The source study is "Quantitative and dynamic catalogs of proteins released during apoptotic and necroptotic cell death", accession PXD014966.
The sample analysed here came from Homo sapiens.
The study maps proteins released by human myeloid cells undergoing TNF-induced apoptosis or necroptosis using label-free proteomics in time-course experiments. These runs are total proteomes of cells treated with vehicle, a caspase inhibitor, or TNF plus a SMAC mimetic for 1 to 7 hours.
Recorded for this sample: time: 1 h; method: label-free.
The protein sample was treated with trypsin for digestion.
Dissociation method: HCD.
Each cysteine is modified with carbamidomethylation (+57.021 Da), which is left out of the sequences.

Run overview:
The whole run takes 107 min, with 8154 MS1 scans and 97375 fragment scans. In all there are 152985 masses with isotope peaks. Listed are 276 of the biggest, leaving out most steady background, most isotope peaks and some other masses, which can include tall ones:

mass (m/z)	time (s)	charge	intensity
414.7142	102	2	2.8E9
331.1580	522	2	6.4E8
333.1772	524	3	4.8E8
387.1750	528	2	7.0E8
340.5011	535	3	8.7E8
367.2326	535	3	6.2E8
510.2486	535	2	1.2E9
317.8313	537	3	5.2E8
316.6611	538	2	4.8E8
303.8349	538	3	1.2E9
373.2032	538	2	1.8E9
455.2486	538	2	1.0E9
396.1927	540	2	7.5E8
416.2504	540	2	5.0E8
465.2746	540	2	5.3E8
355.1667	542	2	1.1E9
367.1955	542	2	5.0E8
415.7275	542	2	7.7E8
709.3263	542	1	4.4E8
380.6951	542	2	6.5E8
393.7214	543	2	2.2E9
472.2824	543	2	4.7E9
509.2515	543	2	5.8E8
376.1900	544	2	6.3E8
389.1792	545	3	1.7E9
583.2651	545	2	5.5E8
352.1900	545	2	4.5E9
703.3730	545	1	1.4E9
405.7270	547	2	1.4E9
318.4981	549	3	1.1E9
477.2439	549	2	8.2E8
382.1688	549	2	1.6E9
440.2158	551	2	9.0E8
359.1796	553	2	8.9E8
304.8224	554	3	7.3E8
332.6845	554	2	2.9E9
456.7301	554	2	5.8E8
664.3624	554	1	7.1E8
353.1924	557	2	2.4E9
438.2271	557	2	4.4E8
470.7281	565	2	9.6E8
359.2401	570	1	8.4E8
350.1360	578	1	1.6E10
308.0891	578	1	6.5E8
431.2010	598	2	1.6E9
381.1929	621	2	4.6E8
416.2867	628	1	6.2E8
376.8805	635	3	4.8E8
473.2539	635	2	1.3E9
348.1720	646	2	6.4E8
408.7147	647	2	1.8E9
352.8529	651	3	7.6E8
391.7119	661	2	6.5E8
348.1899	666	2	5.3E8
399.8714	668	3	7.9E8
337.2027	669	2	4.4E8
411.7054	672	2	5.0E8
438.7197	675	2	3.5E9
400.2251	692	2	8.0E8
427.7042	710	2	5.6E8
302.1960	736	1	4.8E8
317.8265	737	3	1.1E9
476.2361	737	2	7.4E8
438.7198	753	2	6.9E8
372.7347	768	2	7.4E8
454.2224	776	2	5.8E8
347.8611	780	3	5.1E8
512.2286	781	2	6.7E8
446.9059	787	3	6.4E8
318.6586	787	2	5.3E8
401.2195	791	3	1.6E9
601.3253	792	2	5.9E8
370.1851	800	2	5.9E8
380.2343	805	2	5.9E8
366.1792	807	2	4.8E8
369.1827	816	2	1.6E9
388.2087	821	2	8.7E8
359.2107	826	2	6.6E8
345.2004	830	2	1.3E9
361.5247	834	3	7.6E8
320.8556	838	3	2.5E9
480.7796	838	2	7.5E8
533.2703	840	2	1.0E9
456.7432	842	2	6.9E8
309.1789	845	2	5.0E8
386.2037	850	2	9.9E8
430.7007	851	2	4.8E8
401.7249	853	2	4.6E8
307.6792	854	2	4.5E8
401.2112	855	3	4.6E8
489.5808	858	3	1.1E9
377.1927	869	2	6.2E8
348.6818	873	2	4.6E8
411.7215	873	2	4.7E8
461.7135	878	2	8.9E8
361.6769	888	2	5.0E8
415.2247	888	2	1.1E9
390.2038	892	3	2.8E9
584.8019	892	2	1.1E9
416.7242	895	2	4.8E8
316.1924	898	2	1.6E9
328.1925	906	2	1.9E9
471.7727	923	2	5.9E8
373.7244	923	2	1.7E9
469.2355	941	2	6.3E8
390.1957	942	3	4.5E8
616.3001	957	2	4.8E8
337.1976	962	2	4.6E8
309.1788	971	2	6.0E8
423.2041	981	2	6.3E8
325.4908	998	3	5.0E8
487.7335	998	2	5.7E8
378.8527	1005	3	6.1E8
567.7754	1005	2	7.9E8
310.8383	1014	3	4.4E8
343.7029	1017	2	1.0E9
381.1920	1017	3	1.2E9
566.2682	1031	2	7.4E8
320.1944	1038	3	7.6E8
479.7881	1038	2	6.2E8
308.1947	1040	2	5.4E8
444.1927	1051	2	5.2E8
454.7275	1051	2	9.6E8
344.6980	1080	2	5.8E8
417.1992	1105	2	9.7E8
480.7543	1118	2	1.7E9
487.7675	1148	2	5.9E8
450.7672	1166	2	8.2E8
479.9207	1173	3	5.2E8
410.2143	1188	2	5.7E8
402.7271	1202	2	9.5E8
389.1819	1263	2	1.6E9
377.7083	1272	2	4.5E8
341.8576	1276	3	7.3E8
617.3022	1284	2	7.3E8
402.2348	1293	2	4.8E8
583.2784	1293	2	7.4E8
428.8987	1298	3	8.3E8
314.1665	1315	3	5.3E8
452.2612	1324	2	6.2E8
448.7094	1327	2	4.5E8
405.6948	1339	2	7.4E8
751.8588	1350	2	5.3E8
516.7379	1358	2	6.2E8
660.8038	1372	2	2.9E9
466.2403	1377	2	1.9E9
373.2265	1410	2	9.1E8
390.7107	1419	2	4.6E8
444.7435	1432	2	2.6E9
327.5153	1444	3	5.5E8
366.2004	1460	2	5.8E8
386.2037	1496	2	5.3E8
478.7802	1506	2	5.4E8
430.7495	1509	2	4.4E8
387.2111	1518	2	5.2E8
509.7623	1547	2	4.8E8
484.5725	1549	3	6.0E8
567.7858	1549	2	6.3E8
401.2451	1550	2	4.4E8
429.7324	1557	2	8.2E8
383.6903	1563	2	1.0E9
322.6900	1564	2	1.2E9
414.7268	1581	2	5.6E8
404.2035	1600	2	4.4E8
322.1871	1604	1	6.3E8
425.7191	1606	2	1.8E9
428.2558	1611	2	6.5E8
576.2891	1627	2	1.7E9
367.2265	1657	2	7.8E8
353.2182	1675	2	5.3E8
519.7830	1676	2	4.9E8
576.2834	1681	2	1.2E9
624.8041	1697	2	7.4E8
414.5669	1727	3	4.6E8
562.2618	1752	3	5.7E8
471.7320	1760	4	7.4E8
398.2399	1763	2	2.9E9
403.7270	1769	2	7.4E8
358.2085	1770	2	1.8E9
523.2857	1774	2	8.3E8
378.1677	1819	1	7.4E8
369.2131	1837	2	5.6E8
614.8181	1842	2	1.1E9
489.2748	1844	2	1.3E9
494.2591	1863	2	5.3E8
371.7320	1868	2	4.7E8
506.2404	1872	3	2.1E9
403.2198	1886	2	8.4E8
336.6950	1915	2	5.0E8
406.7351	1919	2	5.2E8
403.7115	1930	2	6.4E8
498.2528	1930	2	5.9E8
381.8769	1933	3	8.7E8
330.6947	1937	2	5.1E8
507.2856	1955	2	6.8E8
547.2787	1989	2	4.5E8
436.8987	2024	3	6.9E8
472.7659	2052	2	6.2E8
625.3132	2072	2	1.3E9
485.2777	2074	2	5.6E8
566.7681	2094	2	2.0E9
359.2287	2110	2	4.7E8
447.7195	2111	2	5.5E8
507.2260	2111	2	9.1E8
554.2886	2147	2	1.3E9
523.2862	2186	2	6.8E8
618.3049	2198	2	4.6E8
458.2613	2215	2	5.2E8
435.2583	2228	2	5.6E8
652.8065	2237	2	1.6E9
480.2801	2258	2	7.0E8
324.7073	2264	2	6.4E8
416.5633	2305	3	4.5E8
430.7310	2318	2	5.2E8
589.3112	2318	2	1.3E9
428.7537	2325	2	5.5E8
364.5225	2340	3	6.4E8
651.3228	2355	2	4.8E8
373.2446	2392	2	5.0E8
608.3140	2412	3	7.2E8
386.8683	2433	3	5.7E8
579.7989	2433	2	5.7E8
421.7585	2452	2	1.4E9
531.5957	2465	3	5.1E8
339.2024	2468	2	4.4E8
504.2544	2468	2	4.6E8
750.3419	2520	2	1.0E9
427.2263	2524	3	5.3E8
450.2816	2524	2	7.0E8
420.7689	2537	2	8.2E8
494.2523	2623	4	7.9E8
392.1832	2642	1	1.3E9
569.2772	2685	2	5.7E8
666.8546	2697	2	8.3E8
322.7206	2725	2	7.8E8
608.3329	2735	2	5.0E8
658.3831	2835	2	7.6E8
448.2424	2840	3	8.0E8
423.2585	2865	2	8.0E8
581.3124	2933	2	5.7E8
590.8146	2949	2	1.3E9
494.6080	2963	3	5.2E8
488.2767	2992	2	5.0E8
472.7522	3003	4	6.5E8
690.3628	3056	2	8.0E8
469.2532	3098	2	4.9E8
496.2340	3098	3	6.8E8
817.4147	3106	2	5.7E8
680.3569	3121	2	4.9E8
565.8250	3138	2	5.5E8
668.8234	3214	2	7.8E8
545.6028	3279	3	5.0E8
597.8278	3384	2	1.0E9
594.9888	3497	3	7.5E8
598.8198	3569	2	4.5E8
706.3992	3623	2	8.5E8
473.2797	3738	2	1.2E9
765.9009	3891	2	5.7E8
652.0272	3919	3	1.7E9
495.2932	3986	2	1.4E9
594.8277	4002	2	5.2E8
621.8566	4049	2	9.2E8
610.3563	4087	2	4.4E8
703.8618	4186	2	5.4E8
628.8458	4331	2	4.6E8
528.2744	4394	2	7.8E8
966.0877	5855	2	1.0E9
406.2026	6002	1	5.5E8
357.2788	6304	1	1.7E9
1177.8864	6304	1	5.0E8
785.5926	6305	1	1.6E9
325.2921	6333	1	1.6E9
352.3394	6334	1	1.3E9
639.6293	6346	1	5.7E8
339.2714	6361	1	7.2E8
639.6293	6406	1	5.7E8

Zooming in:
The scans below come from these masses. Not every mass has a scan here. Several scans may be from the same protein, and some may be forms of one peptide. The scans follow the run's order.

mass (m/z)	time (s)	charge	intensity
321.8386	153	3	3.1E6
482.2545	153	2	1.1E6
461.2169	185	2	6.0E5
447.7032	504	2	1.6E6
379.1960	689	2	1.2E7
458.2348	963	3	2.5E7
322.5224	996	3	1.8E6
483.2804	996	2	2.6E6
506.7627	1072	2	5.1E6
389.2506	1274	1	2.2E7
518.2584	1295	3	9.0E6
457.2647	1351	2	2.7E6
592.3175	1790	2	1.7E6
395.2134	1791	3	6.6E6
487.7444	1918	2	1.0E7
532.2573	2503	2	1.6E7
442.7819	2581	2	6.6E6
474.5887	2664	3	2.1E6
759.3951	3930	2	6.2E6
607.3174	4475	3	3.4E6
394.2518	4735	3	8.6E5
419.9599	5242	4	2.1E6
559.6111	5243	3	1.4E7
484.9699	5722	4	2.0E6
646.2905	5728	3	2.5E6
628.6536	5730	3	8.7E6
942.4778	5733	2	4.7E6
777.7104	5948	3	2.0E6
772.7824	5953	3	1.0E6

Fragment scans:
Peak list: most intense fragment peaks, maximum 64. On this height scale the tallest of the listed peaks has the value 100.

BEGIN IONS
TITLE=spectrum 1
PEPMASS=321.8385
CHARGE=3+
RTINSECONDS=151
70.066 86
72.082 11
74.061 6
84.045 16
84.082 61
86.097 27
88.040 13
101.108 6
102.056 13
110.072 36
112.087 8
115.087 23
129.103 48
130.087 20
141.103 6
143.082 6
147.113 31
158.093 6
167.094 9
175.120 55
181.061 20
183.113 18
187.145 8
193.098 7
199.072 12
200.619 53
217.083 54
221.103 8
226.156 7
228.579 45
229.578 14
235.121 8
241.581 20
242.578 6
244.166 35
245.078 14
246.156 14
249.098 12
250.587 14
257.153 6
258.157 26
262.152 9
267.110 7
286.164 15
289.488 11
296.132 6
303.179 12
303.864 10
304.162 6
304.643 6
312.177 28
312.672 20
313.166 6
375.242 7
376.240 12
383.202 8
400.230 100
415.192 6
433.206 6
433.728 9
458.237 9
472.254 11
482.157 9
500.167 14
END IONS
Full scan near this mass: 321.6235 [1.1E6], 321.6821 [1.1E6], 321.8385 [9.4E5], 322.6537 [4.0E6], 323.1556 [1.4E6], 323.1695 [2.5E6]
Explained peaks:
* 70.066 = imm. P
* 84.082 = imm. K-NH3
* 175.120 = y1
* 110.072 = imm. H
* 84.045 = imm. E-H2O
* 246.156 = y2
* 102.056 = imm. E
* 472.254 = y4
* 289.488 = y7^3
* 433.728 = y7^2
* 112.087 = imm. R-NH3
* 235.121 = b2
* 158.093 = y1-NH3
* 101.108 = imm. K
Ranking: {"PHEKPEAR": "60%"}
Protein: La-related protein 4 (LARP4, Q71RC2), if the peptide is right

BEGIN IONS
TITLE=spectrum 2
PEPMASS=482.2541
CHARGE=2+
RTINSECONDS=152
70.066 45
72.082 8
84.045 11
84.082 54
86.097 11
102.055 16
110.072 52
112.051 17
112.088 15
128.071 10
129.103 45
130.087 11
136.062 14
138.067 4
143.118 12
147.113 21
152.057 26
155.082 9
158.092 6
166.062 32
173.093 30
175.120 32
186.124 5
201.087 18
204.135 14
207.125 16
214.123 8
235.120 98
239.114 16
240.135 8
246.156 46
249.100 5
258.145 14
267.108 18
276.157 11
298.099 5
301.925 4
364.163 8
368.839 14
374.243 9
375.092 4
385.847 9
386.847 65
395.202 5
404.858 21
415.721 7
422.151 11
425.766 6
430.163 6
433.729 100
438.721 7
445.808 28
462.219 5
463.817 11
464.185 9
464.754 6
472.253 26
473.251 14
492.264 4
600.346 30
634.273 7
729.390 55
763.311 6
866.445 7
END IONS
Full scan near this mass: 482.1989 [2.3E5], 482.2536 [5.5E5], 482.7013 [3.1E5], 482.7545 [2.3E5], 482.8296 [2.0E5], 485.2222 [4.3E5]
Explained peaks:
* 433.729 = y7^2
* 235.120 = b2
* 729.390 = y6
* 84.082 = imm. K-NH3
* 110.072 = imm. H
* 246.156 = y2
* 70.066 = imm. P
* 175.120 = y1
* 173.093 = internal EA-CO
* 600.346 = y5
* 472.253 = y4
* 267.108 = internal HE
* 201.087 = internal EA
* 102.055 = imm. E
* 239.114 = internal HE-CO
* 207.125 = a2
* 112.088 = imm. R-NH3
* 473.251 = prec-H2O^2
* 258.145 = internal EK
* 84.045 = imm. E-H2O
* 240.135 = internal EK-H2O
* 364.163 = b3
* 866.445 = y7
* 158.092 = y1-NH3
* 249.100 = internal HE-H2O
* 395.202 = b7^2
* 492.264 = b4
Ranking: {"PHEKPEAR": "99%"}
Protein: La-related protein 4 (LARP4, Q71RC2)

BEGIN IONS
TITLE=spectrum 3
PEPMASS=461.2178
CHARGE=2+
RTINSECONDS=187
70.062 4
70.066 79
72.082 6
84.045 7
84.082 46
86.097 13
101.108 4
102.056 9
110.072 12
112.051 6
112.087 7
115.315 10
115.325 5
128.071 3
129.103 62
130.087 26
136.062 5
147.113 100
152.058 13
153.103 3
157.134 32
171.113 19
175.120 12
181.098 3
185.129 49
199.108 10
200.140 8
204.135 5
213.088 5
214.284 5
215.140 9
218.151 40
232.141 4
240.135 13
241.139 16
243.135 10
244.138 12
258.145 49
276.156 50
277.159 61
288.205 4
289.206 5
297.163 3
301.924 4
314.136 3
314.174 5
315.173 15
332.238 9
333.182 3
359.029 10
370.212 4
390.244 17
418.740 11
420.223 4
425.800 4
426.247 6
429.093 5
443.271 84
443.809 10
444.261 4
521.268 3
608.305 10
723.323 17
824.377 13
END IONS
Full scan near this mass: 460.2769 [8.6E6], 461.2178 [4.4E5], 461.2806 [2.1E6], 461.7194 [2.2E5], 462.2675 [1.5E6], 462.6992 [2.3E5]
Explained peaks:
* 70.066 = imm. P
* 171.113 = a2
* 723.323 = y7
* 824.377 = y8
* 244.138 = y2-H2O
* 175.120 = y1
* 608.305 = y6
* 199.108 = b2
* 112.087 = imm. R-NH3
* 420.223 = y4
* 521.268 = y5
* 314.136 = b3
* 181.098 = b2-H2O
Ranking: {"PTDSTASSR": "85%"}
Protein: Zinc finger CCCH domain-containing protein 4 (ZC3H4, Q9UPT8)

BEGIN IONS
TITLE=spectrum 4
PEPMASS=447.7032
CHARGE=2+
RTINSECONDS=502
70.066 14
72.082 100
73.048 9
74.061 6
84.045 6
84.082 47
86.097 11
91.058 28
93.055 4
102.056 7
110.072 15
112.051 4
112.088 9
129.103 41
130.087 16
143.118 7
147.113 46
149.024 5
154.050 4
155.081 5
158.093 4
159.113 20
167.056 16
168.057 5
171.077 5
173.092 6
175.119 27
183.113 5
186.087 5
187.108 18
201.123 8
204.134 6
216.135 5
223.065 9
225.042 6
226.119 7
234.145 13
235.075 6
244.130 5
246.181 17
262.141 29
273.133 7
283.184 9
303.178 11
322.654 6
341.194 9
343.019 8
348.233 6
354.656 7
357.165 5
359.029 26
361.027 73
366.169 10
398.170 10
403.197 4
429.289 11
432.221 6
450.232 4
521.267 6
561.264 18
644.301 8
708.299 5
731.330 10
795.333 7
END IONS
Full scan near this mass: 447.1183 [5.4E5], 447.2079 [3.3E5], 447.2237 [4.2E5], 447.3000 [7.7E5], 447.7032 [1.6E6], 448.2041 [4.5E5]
Explained peaks:
* 72.082 = imm. V
* 175.119 = y1
* 159.113 = a2
* 561.264 = y4
* 187.108 = b2
* 303.178 = y2
* 398.170 = y6^2
* 731.330 = y6-CH4SO
* 366.169 = y6-CH4SO^2
* 112.088 = imm. R-NH3
* 644.301 = y5-CH4SO
* 354.656 = y5^2
* 102.056 = imm. E
* 795.333 = y6
* 432.221 = y3
* 84.045 = imm. E-H2O
* 322.654 = y5-CH4SO^2
* 708.299 = y5
* 158.093 = y1-NH3
Ranking: {"VSM(ox)EEQR": "99%"}
Protein: 26S proteasome non-ATPase regulatory subunit 4 (PSMD4, P55036)

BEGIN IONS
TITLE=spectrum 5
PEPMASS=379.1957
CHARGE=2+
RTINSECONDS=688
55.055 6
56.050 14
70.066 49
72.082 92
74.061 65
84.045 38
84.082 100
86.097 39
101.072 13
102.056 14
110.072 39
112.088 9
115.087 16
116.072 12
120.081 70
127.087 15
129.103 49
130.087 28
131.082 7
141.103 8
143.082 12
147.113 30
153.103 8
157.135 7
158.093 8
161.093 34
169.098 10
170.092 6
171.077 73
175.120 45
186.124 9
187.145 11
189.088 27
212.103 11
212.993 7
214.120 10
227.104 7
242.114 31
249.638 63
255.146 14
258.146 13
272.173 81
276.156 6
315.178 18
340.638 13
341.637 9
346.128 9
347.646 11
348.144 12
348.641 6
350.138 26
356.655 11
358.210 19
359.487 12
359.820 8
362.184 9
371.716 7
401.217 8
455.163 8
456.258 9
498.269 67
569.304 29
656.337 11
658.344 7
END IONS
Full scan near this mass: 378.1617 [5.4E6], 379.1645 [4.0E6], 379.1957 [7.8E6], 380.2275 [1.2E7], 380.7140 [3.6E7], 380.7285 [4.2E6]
Explained peaks:
* 272.173 = y2
* 171.077 = b2-H2O
* 498.269 = y4
* 74.061 = a1
* 249.638 = y4^2
* 70.066 = imm. P
* 175.120 = y1
* 84.045 = imm. E-H2O
* 161.093 = a2
* 242.114 = b3-H2O
* 569.304 = y5
* 189.088 = b2
* 102.056 = imm. E
* 255.146 = y2-NH3
* 656.337 = y6
* 169.098 = internal AP
* 112.088 = imm. R-NH3
* 158.093 = y1-NH3
* 141.103 = internal AP-CO
* 401.217 = y3
* 227.104 = internal PE
Ranking: {"TSAPEPR": "99%"}
Protein: Serine/threonine-protein phosphatase 4 regulatory subunit 2 (PPP4R2, Q9NY27)

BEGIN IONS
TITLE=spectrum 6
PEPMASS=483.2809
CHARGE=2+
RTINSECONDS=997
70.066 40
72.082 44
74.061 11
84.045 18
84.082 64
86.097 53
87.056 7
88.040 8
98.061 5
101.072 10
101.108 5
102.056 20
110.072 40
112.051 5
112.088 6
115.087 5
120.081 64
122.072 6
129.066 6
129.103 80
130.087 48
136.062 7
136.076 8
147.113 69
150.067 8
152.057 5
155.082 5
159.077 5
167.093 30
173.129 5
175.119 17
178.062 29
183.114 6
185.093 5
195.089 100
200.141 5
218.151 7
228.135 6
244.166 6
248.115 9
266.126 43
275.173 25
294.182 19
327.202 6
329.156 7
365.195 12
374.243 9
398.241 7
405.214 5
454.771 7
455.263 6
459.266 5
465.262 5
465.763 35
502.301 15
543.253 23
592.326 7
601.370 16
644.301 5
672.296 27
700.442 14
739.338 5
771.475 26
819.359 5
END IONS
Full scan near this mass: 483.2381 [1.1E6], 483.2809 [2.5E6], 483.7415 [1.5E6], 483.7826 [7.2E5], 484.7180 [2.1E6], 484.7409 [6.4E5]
Explained peaks:
* 195.089 = b2
* 129.103 = y1-H2O
* 147.113 = y1
* 84.082 = imm. K-NH3
* 130.087 = y1-NH3
* 72.082 = imm. V
* 266.126 = b3
* 110.072 = imm. H
* 167.093 = a2
* 771.475 = y9
* 275.173 = y3
* 601.370 = y7
* 502.301 = y6
* 700.442 = y8
* 365.195 = b4
* 101.072 = internal GA-CO
* 248.115 = b3-H2O
* 374.243 = y4
* 454.771 = y10^2
* 592.326 = b7
* 218.151 = y2
* 228.135 = internal VGA
* 129.066 = internal GA
* 327.202 = internal AVVG
* 101.108 = imm. K
* 200.141 = y2-H2O
Ranking: {"GHAVVGAVGAK": "99%"}
Protein: Integrin alpha-L (ITGAL, P20701)

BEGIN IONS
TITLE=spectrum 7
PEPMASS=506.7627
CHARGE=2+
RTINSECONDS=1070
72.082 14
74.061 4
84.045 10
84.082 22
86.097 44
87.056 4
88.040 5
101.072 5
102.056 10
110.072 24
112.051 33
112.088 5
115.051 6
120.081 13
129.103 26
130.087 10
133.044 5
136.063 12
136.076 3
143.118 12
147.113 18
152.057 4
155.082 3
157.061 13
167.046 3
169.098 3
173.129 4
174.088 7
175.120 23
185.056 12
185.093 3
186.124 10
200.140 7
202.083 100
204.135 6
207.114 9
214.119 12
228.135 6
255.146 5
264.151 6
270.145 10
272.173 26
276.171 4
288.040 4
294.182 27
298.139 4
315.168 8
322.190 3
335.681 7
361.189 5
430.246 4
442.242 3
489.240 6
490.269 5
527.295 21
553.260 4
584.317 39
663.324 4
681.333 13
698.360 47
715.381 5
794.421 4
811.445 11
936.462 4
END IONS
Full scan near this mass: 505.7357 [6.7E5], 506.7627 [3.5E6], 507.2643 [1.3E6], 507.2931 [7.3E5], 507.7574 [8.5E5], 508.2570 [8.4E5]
Explained peaks:
* 202.083 = b2
* 698.360 = y7
* 86.097 = imm. L/I
* 584.317 = y6
* 272.173 = y2
* 175.120 = y1
* 527.295 = y5
* 681.333 = y7-NH3
* 185.056 = b2-NH3
* 811.445 = y8
* 315.168 = b3
* 200.140 = internal NI-CO
* 174.088 = a2
* 228.135 = internal NI
* 264.151 = y5^2
* 255.146 = y2-NH3
* 112.088 = imm. R-NH3
* 298.139 = b3-NH3
* 74.061 = imm. T
* 87.056 = imm. N
* 430.246 = y4
* 794.421 = y8-NH3
* 155.082 = internal GP
Ranking: {"SNINGPGTPR": "99%"}
Protein: Serine/threonine-protein phosphatase 4 regulatory subunit 2 (PPP4R2, Q9NY27)

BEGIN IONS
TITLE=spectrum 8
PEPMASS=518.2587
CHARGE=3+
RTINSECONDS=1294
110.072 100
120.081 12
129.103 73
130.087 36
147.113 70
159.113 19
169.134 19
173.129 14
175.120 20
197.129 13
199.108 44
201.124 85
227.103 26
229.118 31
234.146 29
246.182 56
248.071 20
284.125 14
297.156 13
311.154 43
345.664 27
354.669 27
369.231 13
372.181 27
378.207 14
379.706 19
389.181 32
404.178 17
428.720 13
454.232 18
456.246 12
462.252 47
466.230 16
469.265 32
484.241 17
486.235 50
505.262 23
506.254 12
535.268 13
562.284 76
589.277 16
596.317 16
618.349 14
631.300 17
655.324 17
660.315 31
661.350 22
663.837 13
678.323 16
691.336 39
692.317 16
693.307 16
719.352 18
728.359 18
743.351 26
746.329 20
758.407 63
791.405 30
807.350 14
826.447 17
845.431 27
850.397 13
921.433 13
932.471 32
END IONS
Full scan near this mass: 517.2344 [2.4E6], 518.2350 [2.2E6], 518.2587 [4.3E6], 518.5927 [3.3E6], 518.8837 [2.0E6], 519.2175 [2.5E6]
Explained peaks:
* 110.072 = imm. H
* 201.124 = internal SL
* 562.284 = y6
* 129.103 = y1-H2O
* 147.113 = y1
* 758.407 = y8
* 199.108 = a2
* 311.154 = b6^2
* 130.087 = y1-NH3
* 389.181 = b8-H2O^2
* 932.471 = y10
* 660.315 = b14^2
* 234.146 = y2
* 845.431 = y9
* 345.664 = b7-H2O^2
* 354.669 = b7^2
* 227.103 = b2
* 505.262 = y5
* 661.350 = y7
* 379.706 = y8^2
* 169.134 = internal PV-CO
* 719.352 = y15-H2O^2
* 728.359 = y15^2
* 655.324 = y14-NH3^2
* 484.241 = b5
* 466.230 = b5-H2O
* 173.129 = internal SL-CO
* 284.125 = b3
* 535.268 = y11^2
* 663.837 = y14^2
* 197.129 = internal PV
* 456.246 = a5
Ranking: {"PEGSLHSSPVGPSSSK": "99%"}
Protein: Zinc finger CCCH domain-containing protein 4 (ZC3H4, Q9UPT8)

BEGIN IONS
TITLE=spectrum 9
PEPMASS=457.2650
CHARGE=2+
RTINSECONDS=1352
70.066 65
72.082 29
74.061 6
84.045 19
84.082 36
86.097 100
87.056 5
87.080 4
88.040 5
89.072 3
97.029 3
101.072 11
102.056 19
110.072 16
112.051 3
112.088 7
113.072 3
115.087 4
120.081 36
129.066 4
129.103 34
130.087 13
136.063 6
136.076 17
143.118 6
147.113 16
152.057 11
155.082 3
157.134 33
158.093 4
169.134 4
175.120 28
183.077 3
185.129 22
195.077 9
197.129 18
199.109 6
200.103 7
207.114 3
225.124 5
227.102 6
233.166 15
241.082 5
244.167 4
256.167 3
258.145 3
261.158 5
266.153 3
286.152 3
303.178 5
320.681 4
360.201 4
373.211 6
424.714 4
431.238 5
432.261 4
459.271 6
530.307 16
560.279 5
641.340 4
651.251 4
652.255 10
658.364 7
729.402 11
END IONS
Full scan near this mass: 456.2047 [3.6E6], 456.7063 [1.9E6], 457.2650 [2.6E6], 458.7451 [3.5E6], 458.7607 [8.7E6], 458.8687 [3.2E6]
Explained peaks:
* 86.097 = imm. L/I
* 157.134 = a2
* 72.082 = imm. V
* 175.120 = y1
* 185.129 = b2
* 84.045 = imm. Q-NH3
* 530.307 = y5
* 729.402 = y7
* 101.072 = imm. Q
* 112.088 = imm. R-NH3
* 658.364 = y6
* 459.271 = y4
* 87.056 = imm. N
* 158.093 = y1-NH3
* 360.201 = y3
* 641.340 = y6-NH3
* 256.167 = b3
Ranking: {"ALAQAVNAR": "99%"}
Protein: Ubiquitin-like modifier-activating enzyme 1 (UBA1, P22314)

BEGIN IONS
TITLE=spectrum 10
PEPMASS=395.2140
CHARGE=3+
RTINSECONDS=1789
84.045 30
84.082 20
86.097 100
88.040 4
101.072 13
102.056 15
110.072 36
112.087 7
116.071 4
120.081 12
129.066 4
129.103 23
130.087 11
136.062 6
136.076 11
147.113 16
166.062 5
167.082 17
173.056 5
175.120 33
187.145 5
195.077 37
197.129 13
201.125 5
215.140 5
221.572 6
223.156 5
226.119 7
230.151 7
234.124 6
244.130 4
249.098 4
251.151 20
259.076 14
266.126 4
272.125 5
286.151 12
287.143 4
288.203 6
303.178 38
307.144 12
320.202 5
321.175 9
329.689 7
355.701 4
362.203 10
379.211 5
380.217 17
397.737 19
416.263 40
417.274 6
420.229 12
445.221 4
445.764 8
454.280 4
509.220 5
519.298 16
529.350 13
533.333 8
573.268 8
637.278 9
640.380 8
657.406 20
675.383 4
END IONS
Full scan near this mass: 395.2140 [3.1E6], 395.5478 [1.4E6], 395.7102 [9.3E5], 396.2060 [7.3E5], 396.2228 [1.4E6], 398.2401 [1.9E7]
Explained peaks:
* 86.097 = imm. L/I
* 416.263 = y3
* 303.178 = y2
* 110.072 = imm. H
* 175.120 = y1
* 84.045 = imm. E-H2O
* 657.406 = y5
* 251.151 = internal LH
* 397.737 = y6^2
* 102.056 = a1
* 259.076 = b2-H2O
* 101.072 = imm. Q
* 529.350 = y4
* 286.151 = y2-NH3
* 637.278 = b5-H2O
* 640.380 = y5-NH3
* 445.764 = y7-NH3^2
* 112.087 = imm. R-NH3
* 509.220 = b4-H2O
* 379.211 = internal LHQ
* 223.156 = internal LH-CO
* 454.280 = y7^2
* 266.126 = internal HQ
Ranking: {"EM(ox)LHQIIQR": "99%"}
Protein: Tumor necrosis factor alpha-induced protein 8 (TNFAIP8, O95379)

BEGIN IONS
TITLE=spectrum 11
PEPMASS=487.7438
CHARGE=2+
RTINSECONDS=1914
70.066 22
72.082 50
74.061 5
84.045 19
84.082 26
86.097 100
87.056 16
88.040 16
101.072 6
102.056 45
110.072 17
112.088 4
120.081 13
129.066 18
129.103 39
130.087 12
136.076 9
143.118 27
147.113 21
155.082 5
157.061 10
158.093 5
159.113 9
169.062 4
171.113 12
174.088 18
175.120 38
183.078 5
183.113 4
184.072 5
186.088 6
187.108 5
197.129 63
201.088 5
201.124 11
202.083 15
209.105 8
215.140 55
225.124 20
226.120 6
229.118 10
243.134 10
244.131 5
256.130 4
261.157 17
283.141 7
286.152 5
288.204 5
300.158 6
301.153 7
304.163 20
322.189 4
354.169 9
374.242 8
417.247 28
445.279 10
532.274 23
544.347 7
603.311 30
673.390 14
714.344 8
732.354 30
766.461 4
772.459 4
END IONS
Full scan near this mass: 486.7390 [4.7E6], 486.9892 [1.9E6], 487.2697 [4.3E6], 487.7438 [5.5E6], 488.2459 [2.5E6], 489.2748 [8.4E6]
Explained peaks:
* 86.097 = imm. L/I
* 215.140 = a2
* 102.056 = a1
* 175.120 = y1
* 732.354 = y6
* 603.311 = y5
* 417.247 = y3
* 532.274 = y4
* 225.124 = b2-H2O
* 304.163 = y2
* 84.045 = imm. E-H2O
* 88.040 = imm. D
* 201.124 = internal DL-CO
* 243.134 = b2
* 229.118 = internal DL
* 354.169 = b3-H2O
* 714.344 = y6-H2O
* 300.158 = internal ADL
* 201.088 = internal EA
* 158.093 = y1-NH3
* 183.078 = internal EA-H2O
* 286.152 = y2-H2O
* 112.088 = imm. R-NH3
Ranking: {"EIEADLER": "99%"}
Protein: Kinetochore protein Spc24 (SPC24, Q8NBT2)
Apparently also in the isolation window: NSVEVALNK, charge 2, m/z 487.27; its peaks: y1 147.113, b2 202.083, y2 261.157, b3 301.153, y3 374.242, y4 445.279, y5 544.347, y6 673.390, y7 772.459

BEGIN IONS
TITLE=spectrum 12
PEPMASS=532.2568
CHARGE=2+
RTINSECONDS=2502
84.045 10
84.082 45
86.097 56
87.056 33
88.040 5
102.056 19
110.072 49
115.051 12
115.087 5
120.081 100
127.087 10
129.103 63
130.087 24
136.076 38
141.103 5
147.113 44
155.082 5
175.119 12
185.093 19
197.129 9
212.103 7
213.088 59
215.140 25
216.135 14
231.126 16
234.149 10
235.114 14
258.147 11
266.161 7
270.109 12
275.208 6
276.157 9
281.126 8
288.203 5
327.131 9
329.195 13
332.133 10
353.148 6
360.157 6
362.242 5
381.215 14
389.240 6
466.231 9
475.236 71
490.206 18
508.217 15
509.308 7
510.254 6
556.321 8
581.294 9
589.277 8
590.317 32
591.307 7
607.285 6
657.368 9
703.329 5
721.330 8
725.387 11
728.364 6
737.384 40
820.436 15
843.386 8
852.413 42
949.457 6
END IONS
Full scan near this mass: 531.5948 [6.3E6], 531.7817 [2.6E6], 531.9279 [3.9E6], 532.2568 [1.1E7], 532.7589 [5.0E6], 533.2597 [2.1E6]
Explained peaks:
* 120.081 = imm. F
* 475.236 = y8^2
* 129.103 = y1-H2O
* 213.088 = internal PD
* 86.097 = imm. L/I
* 84.082 = imm. K-NH3
* 147.113 = y1
* 852.413 = y7
* 737.384 = y6
* 87.056 = a2
* 590.317 = y5
* 130.087 = y1-NH3
* 185.093 = internal PD-CO
* 102.056 = imm. E
* 115.051 = b2
* 270.109 = internal GPD
* 258.147 = y2-H2O
* 127.087 = internal GP-CO
* 84.045 = imm. E-H2O
* 327.131 = b4
* 276.157 = y2
* 466.231 = y8-H2O^2
* 212.103 = b3
* 360.157 = internal PDF
* 389.240 = y3
* 155.082 = internal GP
* 88.040 = imm. D
Ranking: {"GGPDFSNLEK": "99%"}
Protein: NudC domain-containing protein 2 (NUDCD2, Q8WVJ2)

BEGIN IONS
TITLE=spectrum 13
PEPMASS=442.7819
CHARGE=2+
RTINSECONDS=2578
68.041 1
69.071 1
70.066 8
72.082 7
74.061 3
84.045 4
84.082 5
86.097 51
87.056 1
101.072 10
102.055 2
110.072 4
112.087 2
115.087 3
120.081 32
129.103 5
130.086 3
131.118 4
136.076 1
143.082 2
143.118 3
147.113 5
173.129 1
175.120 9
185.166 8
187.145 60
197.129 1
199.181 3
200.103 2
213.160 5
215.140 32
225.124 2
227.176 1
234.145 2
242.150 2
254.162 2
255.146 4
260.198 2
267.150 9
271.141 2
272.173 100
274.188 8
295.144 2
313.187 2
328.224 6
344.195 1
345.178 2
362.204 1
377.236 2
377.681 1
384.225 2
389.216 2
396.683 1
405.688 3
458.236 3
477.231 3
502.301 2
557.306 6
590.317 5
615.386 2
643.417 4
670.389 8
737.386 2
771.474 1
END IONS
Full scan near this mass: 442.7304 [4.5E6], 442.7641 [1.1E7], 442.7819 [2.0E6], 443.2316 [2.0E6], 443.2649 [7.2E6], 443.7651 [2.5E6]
Explained peaks: no assignments
Ranking: unidentified

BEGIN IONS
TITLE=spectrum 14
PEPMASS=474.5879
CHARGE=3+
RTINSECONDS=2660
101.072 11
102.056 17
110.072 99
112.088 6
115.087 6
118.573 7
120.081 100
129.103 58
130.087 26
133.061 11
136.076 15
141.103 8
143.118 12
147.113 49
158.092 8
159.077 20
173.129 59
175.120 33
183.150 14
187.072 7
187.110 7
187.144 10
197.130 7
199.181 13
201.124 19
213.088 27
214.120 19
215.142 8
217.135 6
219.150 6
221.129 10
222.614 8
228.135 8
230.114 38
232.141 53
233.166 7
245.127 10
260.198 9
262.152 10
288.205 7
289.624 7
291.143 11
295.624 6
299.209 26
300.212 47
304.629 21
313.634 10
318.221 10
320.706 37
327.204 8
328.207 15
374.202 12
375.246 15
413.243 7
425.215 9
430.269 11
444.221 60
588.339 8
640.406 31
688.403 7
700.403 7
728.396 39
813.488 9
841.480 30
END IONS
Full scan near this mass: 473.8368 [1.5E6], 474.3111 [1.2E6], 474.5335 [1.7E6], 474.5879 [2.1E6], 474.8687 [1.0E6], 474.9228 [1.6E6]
Explained peaks:
* 110.072 = imm. H
* 444.221 = y4
* 232.141 = y2
* 728.396 = b6
* 175.120 = y1
* 841.480 = b7
* 102.056 = imm. E
* 291.143 = y5^2
* 813.488 = a7
* 158.092 = y1-NH3
* 222.614 = y4^2
* 700.403 = a6
* 112.088 = imm. R-NH3
Ranking: {"DRLTIELHPDGR": "90%"}
Protein: Transcription initiation factor TFIID subunit 7 (TAF7, Q15545)

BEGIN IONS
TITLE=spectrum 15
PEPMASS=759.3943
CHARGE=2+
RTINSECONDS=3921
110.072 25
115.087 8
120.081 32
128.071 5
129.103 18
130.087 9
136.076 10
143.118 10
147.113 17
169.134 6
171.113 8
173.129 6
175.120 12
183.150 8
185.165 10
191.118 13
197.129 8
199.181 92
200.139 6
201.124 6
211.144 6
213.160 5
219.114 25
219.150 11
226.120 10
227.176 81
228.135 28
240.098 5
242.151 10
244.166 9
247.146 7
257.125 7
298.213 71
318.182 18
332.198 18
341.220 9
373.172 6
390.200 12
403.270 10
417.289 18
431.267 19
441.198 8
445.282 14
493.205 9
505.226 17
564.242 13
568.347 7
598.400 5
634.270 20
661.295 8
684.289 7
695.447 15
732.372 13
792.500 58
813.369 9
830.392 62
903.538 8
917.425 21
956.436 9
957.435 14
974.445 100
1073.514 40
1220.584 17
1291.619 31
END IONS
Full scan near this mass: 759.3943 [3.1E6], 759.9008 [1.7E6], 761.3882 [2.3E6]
Explained peaks:
* 974.445 = y9
* 199.181 = a2
* 227.176 = b2
* 298.213 = b3
* 830.392 = y7
* 1073.514 = y10
* 120.081 = imm. F
* 1291.619 = y12
* 219.114 = internal AF
* 917.425 = y8
* 634.270 = y5
* 431.267 = internal IAFV
* 318.182 = internal AFV
* 129.103 = y1-H2O
* 332.198 = internal IAF
* 417.289 = a4
* 147.113 = y1
* 505.226 = y4
* 1220.584 = y11
* 445.282 = b4
* 191.118 = internal AF-CO
* 390.200 = y3
* 219.150 = internal FV-CO
* 956.436 = y9-H2O
* 813.369 = y7-NH3
* 130.087 = y1-NH3
* 441.198 = internal PVED
* 197.129 = internal PV
* 247.146 = internal FV
* 684.289 = internal PVEDNE
* 373.172 = y3-NH3
* 169.134 = internal PV-CO
Ranking: {"IIAFVGSPVEDNEK": "99%"}
Protein: 26S proteasome non-ATPase regulatory subunit 4 (PSMD4, P55036)

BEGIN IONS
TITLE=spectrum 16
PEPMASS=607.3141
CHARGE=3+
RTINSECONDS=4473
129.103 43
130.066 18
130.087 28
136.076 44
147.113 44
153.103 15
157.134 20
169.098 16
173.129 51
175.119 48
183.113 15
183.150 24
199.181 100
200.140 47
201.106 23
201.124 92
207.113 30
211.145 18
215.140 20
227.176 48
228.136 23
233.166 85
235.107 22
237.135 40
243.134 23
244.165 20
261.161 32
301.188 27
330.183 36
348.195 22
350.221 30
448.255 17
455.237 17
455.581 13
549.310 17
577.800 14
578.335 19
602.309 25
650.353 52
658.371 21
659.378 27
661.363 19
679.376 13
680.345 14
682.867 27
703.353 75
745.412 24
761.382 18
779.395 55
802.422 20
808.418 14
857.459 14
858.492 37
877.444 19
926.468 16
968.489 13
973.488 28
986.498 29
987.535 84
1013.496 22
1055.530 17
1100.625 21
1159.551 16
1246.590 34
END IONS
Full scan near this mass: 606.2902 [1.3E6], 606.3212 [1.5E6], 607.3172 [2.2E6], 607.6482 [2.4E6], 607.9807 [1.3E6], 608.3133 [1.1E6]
Explained peaks:
* 233.166 = a2
* 703.353 = y6
* 147.113 = y1
* 129.103 = y1-H2O
* 330.183 = b3-H2O
* 1246.590 = y12
* 261.161 = b2
* 973.488 = y9
* 130.087 = y1-NH3
* 602.309 = y5
* 348.195 = b3
* 802.422 = y7
* 455.237 = y4
* 1159.551 = y11
* 680.345 = y13^2
Ranking: {"IFSLLSGEGNVTFNGHK": "99%"}
Protein: WD repeat-containing protein 3 (WDR3, Q9UNX4)

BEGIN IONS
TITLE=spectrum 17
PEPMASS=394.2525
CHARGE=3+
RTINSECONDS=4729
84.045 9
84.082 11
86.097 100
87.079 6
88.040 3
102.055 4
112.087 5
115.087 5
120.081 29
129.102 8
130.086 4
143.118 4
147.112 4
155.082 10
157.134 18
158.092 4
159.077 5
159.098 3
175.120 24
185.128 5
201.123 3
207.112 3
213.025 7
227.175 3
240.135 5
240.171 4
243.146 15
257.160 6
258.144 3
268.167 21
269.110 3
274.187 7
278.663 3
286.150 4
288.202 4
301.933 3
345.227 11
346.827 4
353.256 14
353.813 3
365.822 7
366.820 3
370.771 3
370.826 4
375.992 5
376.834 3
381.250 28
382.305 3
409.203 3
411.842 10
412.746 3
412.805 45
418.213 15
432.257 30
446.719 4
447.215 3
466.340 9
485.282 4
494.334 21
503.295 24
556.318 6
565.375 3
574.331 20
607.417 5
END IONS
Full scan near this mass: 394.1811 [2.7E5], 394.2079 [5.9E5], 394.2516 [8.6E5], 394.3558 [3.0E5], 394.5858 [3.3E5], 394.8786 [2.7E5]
Explained peaks:
* 86.097 = imm. L/I
* 432.257 = y4
* 381.250 = b4
* 503.295 = y5
* 175.120 = y1
* 494.334 = b5
* 268.167 = b3
* 574.331 = y6
* 157.134 = internal IA-CO
* 243.146 = y5-H2O^2
* 353.256 = a4
* 345.227 = y3
* 155.082 = internal PG
* 466.340 = a5
* 274.187 = y2
* 257.160 = y2-NH3
* 556.318 = y6-H2O
* 112.087 = imm. R-NH3
* 240.135 = internal SAV-H2O
* 185.128 = internal IA
* 607.417 = b6
* 159.077 = internal AS
* 240.171 = a3
* 158.092 = y1-NH3
* 485.282 = y5-H2O
* 565.375 = internal PGIIIA
* 227.175 = internal II
* 258.144 = internal SAV
* 278.663 = y6-H2O^2
Ranking: {"IPGIIIAASAVR": "99%"}
Protein: DNA replication licensing factor MCM5 (MCM5, P33992)

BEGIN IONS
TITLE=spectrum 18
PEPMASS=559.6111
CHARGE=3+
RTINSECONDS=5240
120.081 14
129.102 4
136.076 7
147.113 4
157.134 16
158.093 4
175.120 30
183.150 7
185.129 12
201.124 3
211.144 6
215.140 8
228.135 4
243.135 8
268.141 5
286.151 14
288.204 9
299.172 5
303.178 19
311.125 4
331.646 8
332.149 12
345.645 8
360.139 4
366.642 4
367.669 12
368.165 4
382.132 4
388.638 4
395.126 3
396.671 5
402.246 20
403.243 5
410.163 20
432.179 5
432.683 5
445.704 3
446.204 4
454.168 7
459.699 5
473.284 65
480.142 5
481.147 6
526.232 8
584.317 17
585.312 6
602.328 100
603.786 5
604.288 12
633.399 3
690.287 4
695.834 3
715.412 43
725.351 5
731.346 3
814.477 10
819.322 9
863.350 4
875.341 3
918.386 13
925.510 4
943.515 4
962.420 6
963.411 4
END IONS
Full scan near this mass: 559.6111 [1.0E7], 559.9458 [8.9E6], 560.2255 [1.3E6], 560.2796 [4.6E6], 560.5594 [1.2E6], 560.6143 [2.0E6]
Explained peaks:
* 602.328 = y5
* 473.284 = y4
* 715.412 = y6
* 175.120 = y1
* 402.246 = y3
* 303.178 = y2
* 584.317 = y5-H2O
* 157.134 = a2
* 286.151 = y2-NH3
* 185.129 = b2
* 814.477 = y7
* 215.140 = internal LE-CO
* 243.135 = internal LE
* 183.150 = internal PL-CO
* 962.420 = b9
* 211.144 = internal PL
* 299.172 = internal AVQ
* 603.786 = y10^2
* 228.135 = internal VQ
* 158.093 = y1-NH3
* 863.350 = b8
Ranking: {"LAGTQPLEVLEAVQR with an iron(III) ion in place of three protons (+52.911 Da); the site is not settled": "90%"}
Protein: Ubiquitin-like modifier-activating enzyme 1 (UBA1, P22314)

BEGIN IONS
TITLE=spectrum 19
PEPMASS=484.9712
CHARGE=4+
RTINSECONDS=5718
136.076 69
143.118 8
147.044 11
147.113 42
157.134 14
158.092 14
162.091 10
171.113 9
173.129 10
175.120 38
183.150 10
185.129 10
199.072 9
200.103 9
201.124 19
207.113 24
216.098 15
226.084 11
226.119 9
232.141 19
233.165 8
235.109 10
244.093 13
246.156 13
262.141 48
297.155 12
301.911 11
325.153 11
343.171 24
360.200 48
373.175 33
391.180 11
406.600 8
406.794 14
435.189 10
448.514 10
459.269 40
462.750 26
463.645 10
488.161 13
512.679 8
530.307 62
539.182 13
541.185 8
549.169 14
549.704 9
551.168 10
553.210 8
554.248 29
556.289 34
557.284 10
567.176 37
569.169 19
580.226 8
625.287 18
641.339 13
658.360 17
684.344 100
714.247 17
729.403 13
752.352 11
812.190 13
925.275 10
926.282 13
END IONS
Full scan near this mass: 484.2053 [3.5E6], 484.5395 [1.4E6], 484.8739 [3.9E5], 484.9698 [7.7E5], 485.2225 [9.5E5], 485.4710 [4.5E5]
Against scan 9, this peptide measures about 1023.34 Da heavier. Shared peaks include that scan's y1, y3, y4, y5, y6 and y7.
Explained peaks:
* 530.307 = y5
* 360.200 = y3
* 459.269 = y4
* 175.120 = y1
* 343.171 = y3-NH3
* 658.360 = y6
* 216.098 = a2
* 158.092 = y1-NH3
* 244.093 = b2
* 246.156 = y2
* 812.190 = b7
* 641.339 = y6-NH3
* 729.403 = y7
* 488.161 = b4
* 226.084 = b2-H2O
* 925.275 = b8
* 541.185 = b5-H2O
Ranking: {"NEEDAAELVALAQAVNAR with an iron(III) ion in place of three protons (+52.911 Da); the site is not settled": "90%"}
Protein: Ubiquitin-like modifier-activating enzyme 1 (UBA1, P22314)

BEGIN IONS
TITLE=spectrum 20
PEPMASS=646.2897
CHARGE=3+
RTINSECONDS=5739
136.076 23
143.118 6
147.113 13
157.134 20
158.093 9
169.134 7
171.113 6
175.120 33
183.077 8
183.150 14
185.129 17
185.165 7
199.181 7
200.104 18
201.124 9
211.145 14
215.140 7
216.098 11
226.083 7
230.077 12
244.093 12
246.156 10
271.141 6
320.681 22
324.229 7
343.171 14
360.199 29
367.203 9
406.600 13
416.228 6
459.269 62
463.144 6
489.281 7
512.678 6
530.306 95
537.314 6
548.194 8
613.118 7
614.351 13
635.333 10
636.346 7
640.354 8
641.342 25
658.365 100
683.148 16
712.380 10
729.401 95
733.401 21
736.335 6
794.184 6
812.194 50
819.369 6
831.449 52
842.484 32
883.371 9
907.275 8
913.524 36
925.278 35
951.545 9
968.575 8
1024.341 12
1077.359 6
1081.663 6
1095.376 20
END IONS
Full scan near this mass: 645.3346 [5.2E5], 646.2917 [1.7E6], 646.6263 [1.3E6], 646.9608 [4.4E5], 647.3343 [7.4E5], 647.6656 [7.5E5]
The same neutral mass as scan 19, at another charge and at about the same time. A modification may sit on another residue here, which would move the fragments between the two sites. Shared peaks include that scan's b8, y1, y2, y3, y4, y5, y6 and y7.
Explained peaks:
* 658.365 = y6
* 530.306 = y5
* 729.401 = y7
* 459.269 = y4
* 812.194 = b7
* 913.524 = y9
* 925.278 = b8
* 175.120 = y1
* 842.484 = y8
* 360.199 = y3
* 641.342 = y6-NH3
* 157.134 = internal AL-CO
* 1095.376 = b10
* 200.104 = internal AQ
* 185.129 = internal AL
* 683.148 = b6
* 343.171 = y3-NH3
* 244.093 = b2
* 1024.341 = b9
* 216.098 = a2
* 712.380 = y7-NH3
* 246.156 = y2
* 158.093 = y1-NH3
* 226.083 = b2-H2O
* 143.118 = internal VA-CO
* 271.141 = internal AQA
* 171.113 = internal VA
* 794.184 = b7-H2O
Ranking: {"NEEDAAELVALAQAVNAR with an iron(III) ion in place of three protons (+52.911 Da) (unlocalised)": "90%"}
Protein: Ubiquitin-like modifier-activating enzyme 1 (UBA1, P22314)

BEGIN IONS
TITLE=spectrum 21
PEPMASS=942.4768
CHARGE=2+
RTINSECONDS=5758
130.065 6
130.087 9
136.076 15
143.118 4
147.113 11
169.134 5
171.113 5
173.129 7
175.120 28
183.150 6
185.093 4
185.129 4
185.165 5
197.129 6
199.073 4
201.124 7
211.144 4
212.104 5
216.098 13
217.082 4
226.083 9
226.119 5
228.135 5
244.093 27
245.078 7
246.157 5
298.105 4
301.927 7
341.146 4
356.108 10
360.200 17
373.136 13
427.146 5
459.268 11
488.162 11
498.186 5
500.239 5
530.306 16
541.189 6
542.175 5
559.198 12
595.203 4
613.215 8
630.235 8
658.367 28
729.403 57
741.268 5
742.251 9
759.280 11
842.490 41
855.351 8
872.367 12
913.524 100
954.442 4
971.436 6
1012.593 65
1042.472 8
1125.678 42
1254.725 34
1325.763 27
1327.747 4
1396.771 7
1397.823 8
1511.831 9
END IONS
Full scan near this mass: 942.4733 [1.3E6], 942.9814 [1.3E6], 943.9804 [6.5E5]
Relative to scan 20, this peptide measures about 52.91 Da lighter. Recurring here: scan 20's y2, y3, y4, y5, y6, y7, y8 and y9. Shifted by that mass: that scan's b6 to 630.235, b7 to 759.280, b8 to 872.367, b9 to 971.436, b10 to 1042.472.
Explained peaks:
* 913.524 = y9
* 1012.593 = y10
* 729.403 = y7
* 1125.678 = y11
* 842.490 = y8
* 1254.725 = y12
* 175.120 = y1
* 658.367 = y6
* 1325.763 = y13
* 244.093 = b2
* 360.200 = y3
* 530.306 = y5
* 216.098 = a2
* 373.136 = b3
* 872.367 = b8
* 559.198 = b5
* 759.280 = b7
* 488.162 = b4
* 459.268 = y4
* 356.108 = b3-NH3
* 1511.831 = y15
* 742.251 = b7-NH3
* 226.083 = b2-H2O
* 613.215 = b6-NH3
* 630.235 = b6
* 1042.472 = b10
* 245.078 = internal ED
* 971.436 = b9
* 541.189 = b5-H2O
* 542.175 = b5-NH3
* 246.157 = y2
* 171.113 = internal VA
* 741.268 = b7-H2O
* 185.129 = internal AL
* 217.082 = internal ED-CO
* 143.118 = internal VA-CO
Ranking: {"NEEDAAELVALAQAVNAR": "99%"}
Protein: Ubiquitin-like modifier-activating enzyme 1 (UBA1, P22314)

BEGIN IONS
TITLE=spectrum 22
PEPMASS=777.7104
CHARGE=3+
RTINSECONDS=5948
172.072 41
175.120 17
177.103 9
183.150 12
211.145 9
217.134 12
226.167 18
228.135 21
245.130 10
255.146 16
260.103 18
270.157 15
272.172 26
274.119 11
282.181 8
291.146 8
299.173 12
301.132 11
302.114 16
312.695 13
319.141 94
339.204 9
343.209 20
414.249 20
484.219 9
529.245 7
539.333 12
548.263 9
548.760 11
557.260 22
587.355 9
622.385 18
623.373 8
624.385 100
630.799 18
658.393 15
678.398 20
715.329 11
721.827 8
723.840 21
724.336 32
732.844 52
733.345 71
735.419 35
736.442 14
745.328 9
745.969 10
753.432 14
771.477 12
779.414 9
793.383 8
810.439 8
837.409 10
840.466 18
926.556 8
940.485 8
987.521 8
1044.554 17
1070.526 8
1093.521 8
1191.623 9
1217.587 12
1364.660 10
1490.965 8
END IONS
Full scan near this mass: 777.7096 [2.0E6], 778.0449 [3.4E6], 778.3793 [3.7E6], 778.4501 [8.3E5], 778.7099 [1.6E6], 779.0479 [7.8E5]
Explained peaks: no assignments
Ranking: no peptide assigned

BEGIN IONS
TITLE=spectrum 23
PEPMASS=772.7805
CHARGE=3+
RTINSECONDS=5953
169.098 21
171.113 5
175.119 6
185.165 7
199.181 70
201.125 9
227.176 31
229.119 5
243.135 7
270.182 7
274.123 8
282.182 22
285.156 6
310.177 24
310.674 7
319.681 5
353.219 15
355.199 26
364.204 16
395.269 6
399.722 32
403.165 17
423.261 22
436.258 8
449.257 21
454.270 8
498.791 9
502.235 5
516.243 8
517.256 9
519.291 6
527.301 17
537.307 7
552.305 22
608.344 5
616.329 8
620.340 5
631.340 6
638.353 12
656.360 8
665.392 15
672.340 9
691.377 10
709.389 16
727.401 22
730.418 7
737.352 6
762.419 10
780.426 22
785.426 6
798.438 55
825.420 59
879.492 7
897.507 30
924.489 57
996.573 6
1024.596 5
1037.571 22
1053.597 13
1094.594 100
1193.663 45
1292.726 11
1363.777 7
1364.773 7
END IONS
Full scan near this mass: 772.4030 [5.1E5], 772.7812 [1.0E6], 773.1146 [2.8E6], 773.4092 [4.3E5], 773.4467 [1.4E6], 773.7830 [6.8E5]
Explained peaks:
* 1094.594 = y9
* 199.181 = a2
* 825.420 = y6
* 924.489 = y7
* 1193.663 = y10
* 227.176 = b2
* 310.177 = y2
* 423.261 = y3
* 282.182 = internal IPA
* 1037.571 = y8
* 552.305 = y4
* 169.098 = internal PA
* 403.165 = internal CLE
* 709.389 = y13-NH3^2
* 665.392 = y5
* 353.219 = internal PAIA
* 638.353 = y11-NH3^2
* 1292.726 = y11
* 274.123 = internal CL
* 454.270 = internal PAIAT
* 1364.773 = y12 iso1
* 270.182 = internal AVV
* 1363.777 = y12
* 243.135 = internal LE
* 395.269 = b4
* 519.291 = y8^2
* 1024.596 = b11
* 502.235 = internal VCLE
* 171.113 = internal AV
Ranking: {"IIPAIATTTAAVVGLVCLELYK": "99%"}
Protein: Ubiquitin-like modifier-activating enzyme 1 (UBA1, P22314)

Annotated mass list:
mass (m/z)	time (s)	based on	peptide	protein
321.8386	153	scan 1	PHEKPEAR (uncertain)	LARP4, if the peptide is right
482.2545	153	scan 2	PHEKPEAR	LARP4
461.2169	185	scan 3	PTDSTASSR	ZC3H4
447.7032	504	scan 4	VSM(ox)EEQR	PSMD4
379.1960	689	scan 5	TSAPEPR	PPP4R2
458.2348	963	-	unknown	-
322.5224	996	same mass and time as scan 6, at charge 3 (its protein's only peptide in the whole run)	GHAVVGAVGAK	ITGAL (rests on one peptide)
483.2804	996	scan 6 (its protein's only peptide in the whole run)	GHAVVGAVGAK	ITGAL (rests on one peptide)
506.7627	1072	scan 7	SNINGPGTPR	PPP4R2
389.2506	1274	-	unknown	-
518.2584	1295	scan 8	PEGSLHSSPVGPSSSK	ZC3H4
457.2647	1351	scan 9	ALAQAVNAR	UBA1
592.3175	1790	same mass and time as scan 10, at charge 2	EM(ox)LHQIIQR	TNFAIP8
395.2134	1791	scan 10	EM(ox)LHQIIQR	TNFAIP8
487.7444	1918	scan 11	EIEADLER	SPC24
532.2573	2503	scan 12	GGPDFSNLEK	NUDCD2
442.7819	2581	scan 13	unknown	-
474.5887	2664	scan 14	DRLTIELHPDGR	TAF7
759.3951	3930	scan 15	IIAFVGSPVEDNEK	PSMD4
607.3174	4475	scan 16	IFSLLSGEGNVTFNGHK	WDR3
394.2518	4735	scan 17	IPGIIIAASAVR	MCM5
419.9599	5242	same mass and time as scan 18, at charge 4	LAGTQPLEVLEAVQR plus an iron(III) ion in place of three protons (+52.911 Da), site not determined	UBA1
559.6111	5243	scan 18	LAGTQPLEVLEAVQR, carrying an iron(III) ion in place of three protons (+52.911 Da) at an undetermined site	UBA1
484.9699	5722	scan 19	NEEDAAELVALAQAVNAR and an iron(III) ion in place of three protons (+52.911 Da), position not fixed by the fragments	UBA1
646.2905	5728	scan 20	NEEDAAELVALAQAVNAR plus an iron(III) ion in place of three protons (+52.911 Da), site not determined	UBA1
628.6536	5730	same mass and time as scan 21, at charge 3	NEEDAAELVALAQAVNAR	UBA1
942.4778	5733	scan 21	NEEDAAELVALAQAVNAR	UBA1
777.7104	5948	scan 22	unknown	-
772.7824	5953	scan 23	IIPAIATTTAAVVGLVCLELYK	UBA1

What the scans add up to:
- Scans 3 and 8: 2 peptides of Zinc finger CCCH domain-containing protein 4 (ZC3H4, Q9UPT8). These scans cover residues 901-916 and 1085-1093 of its 1303 residues.
- Scans 4 and 15: 2 peptides of 26S proteasome non-ATPase regulatory subunit 4 (PSMD4, P55036). These scans cover residues 109-122 and 222-228 of its 377 residues.
- Scans 5 and 7: 2 peptides of Serine/threonine-protein phosphatase 4 regulatory subunit 2 (PPP4R2, Q9NY27). These scans cover residues 62-68 and 166-175 of its 417 residues.
- Scans 9, 18, 19, 20, 21 and 23: 4 peptides of Ubiquitin-like modifier-activating enzyme 1 (UBA1, P22314). These scans cover residues 351-368, 679-693 and 890-911 of its 1058 residues.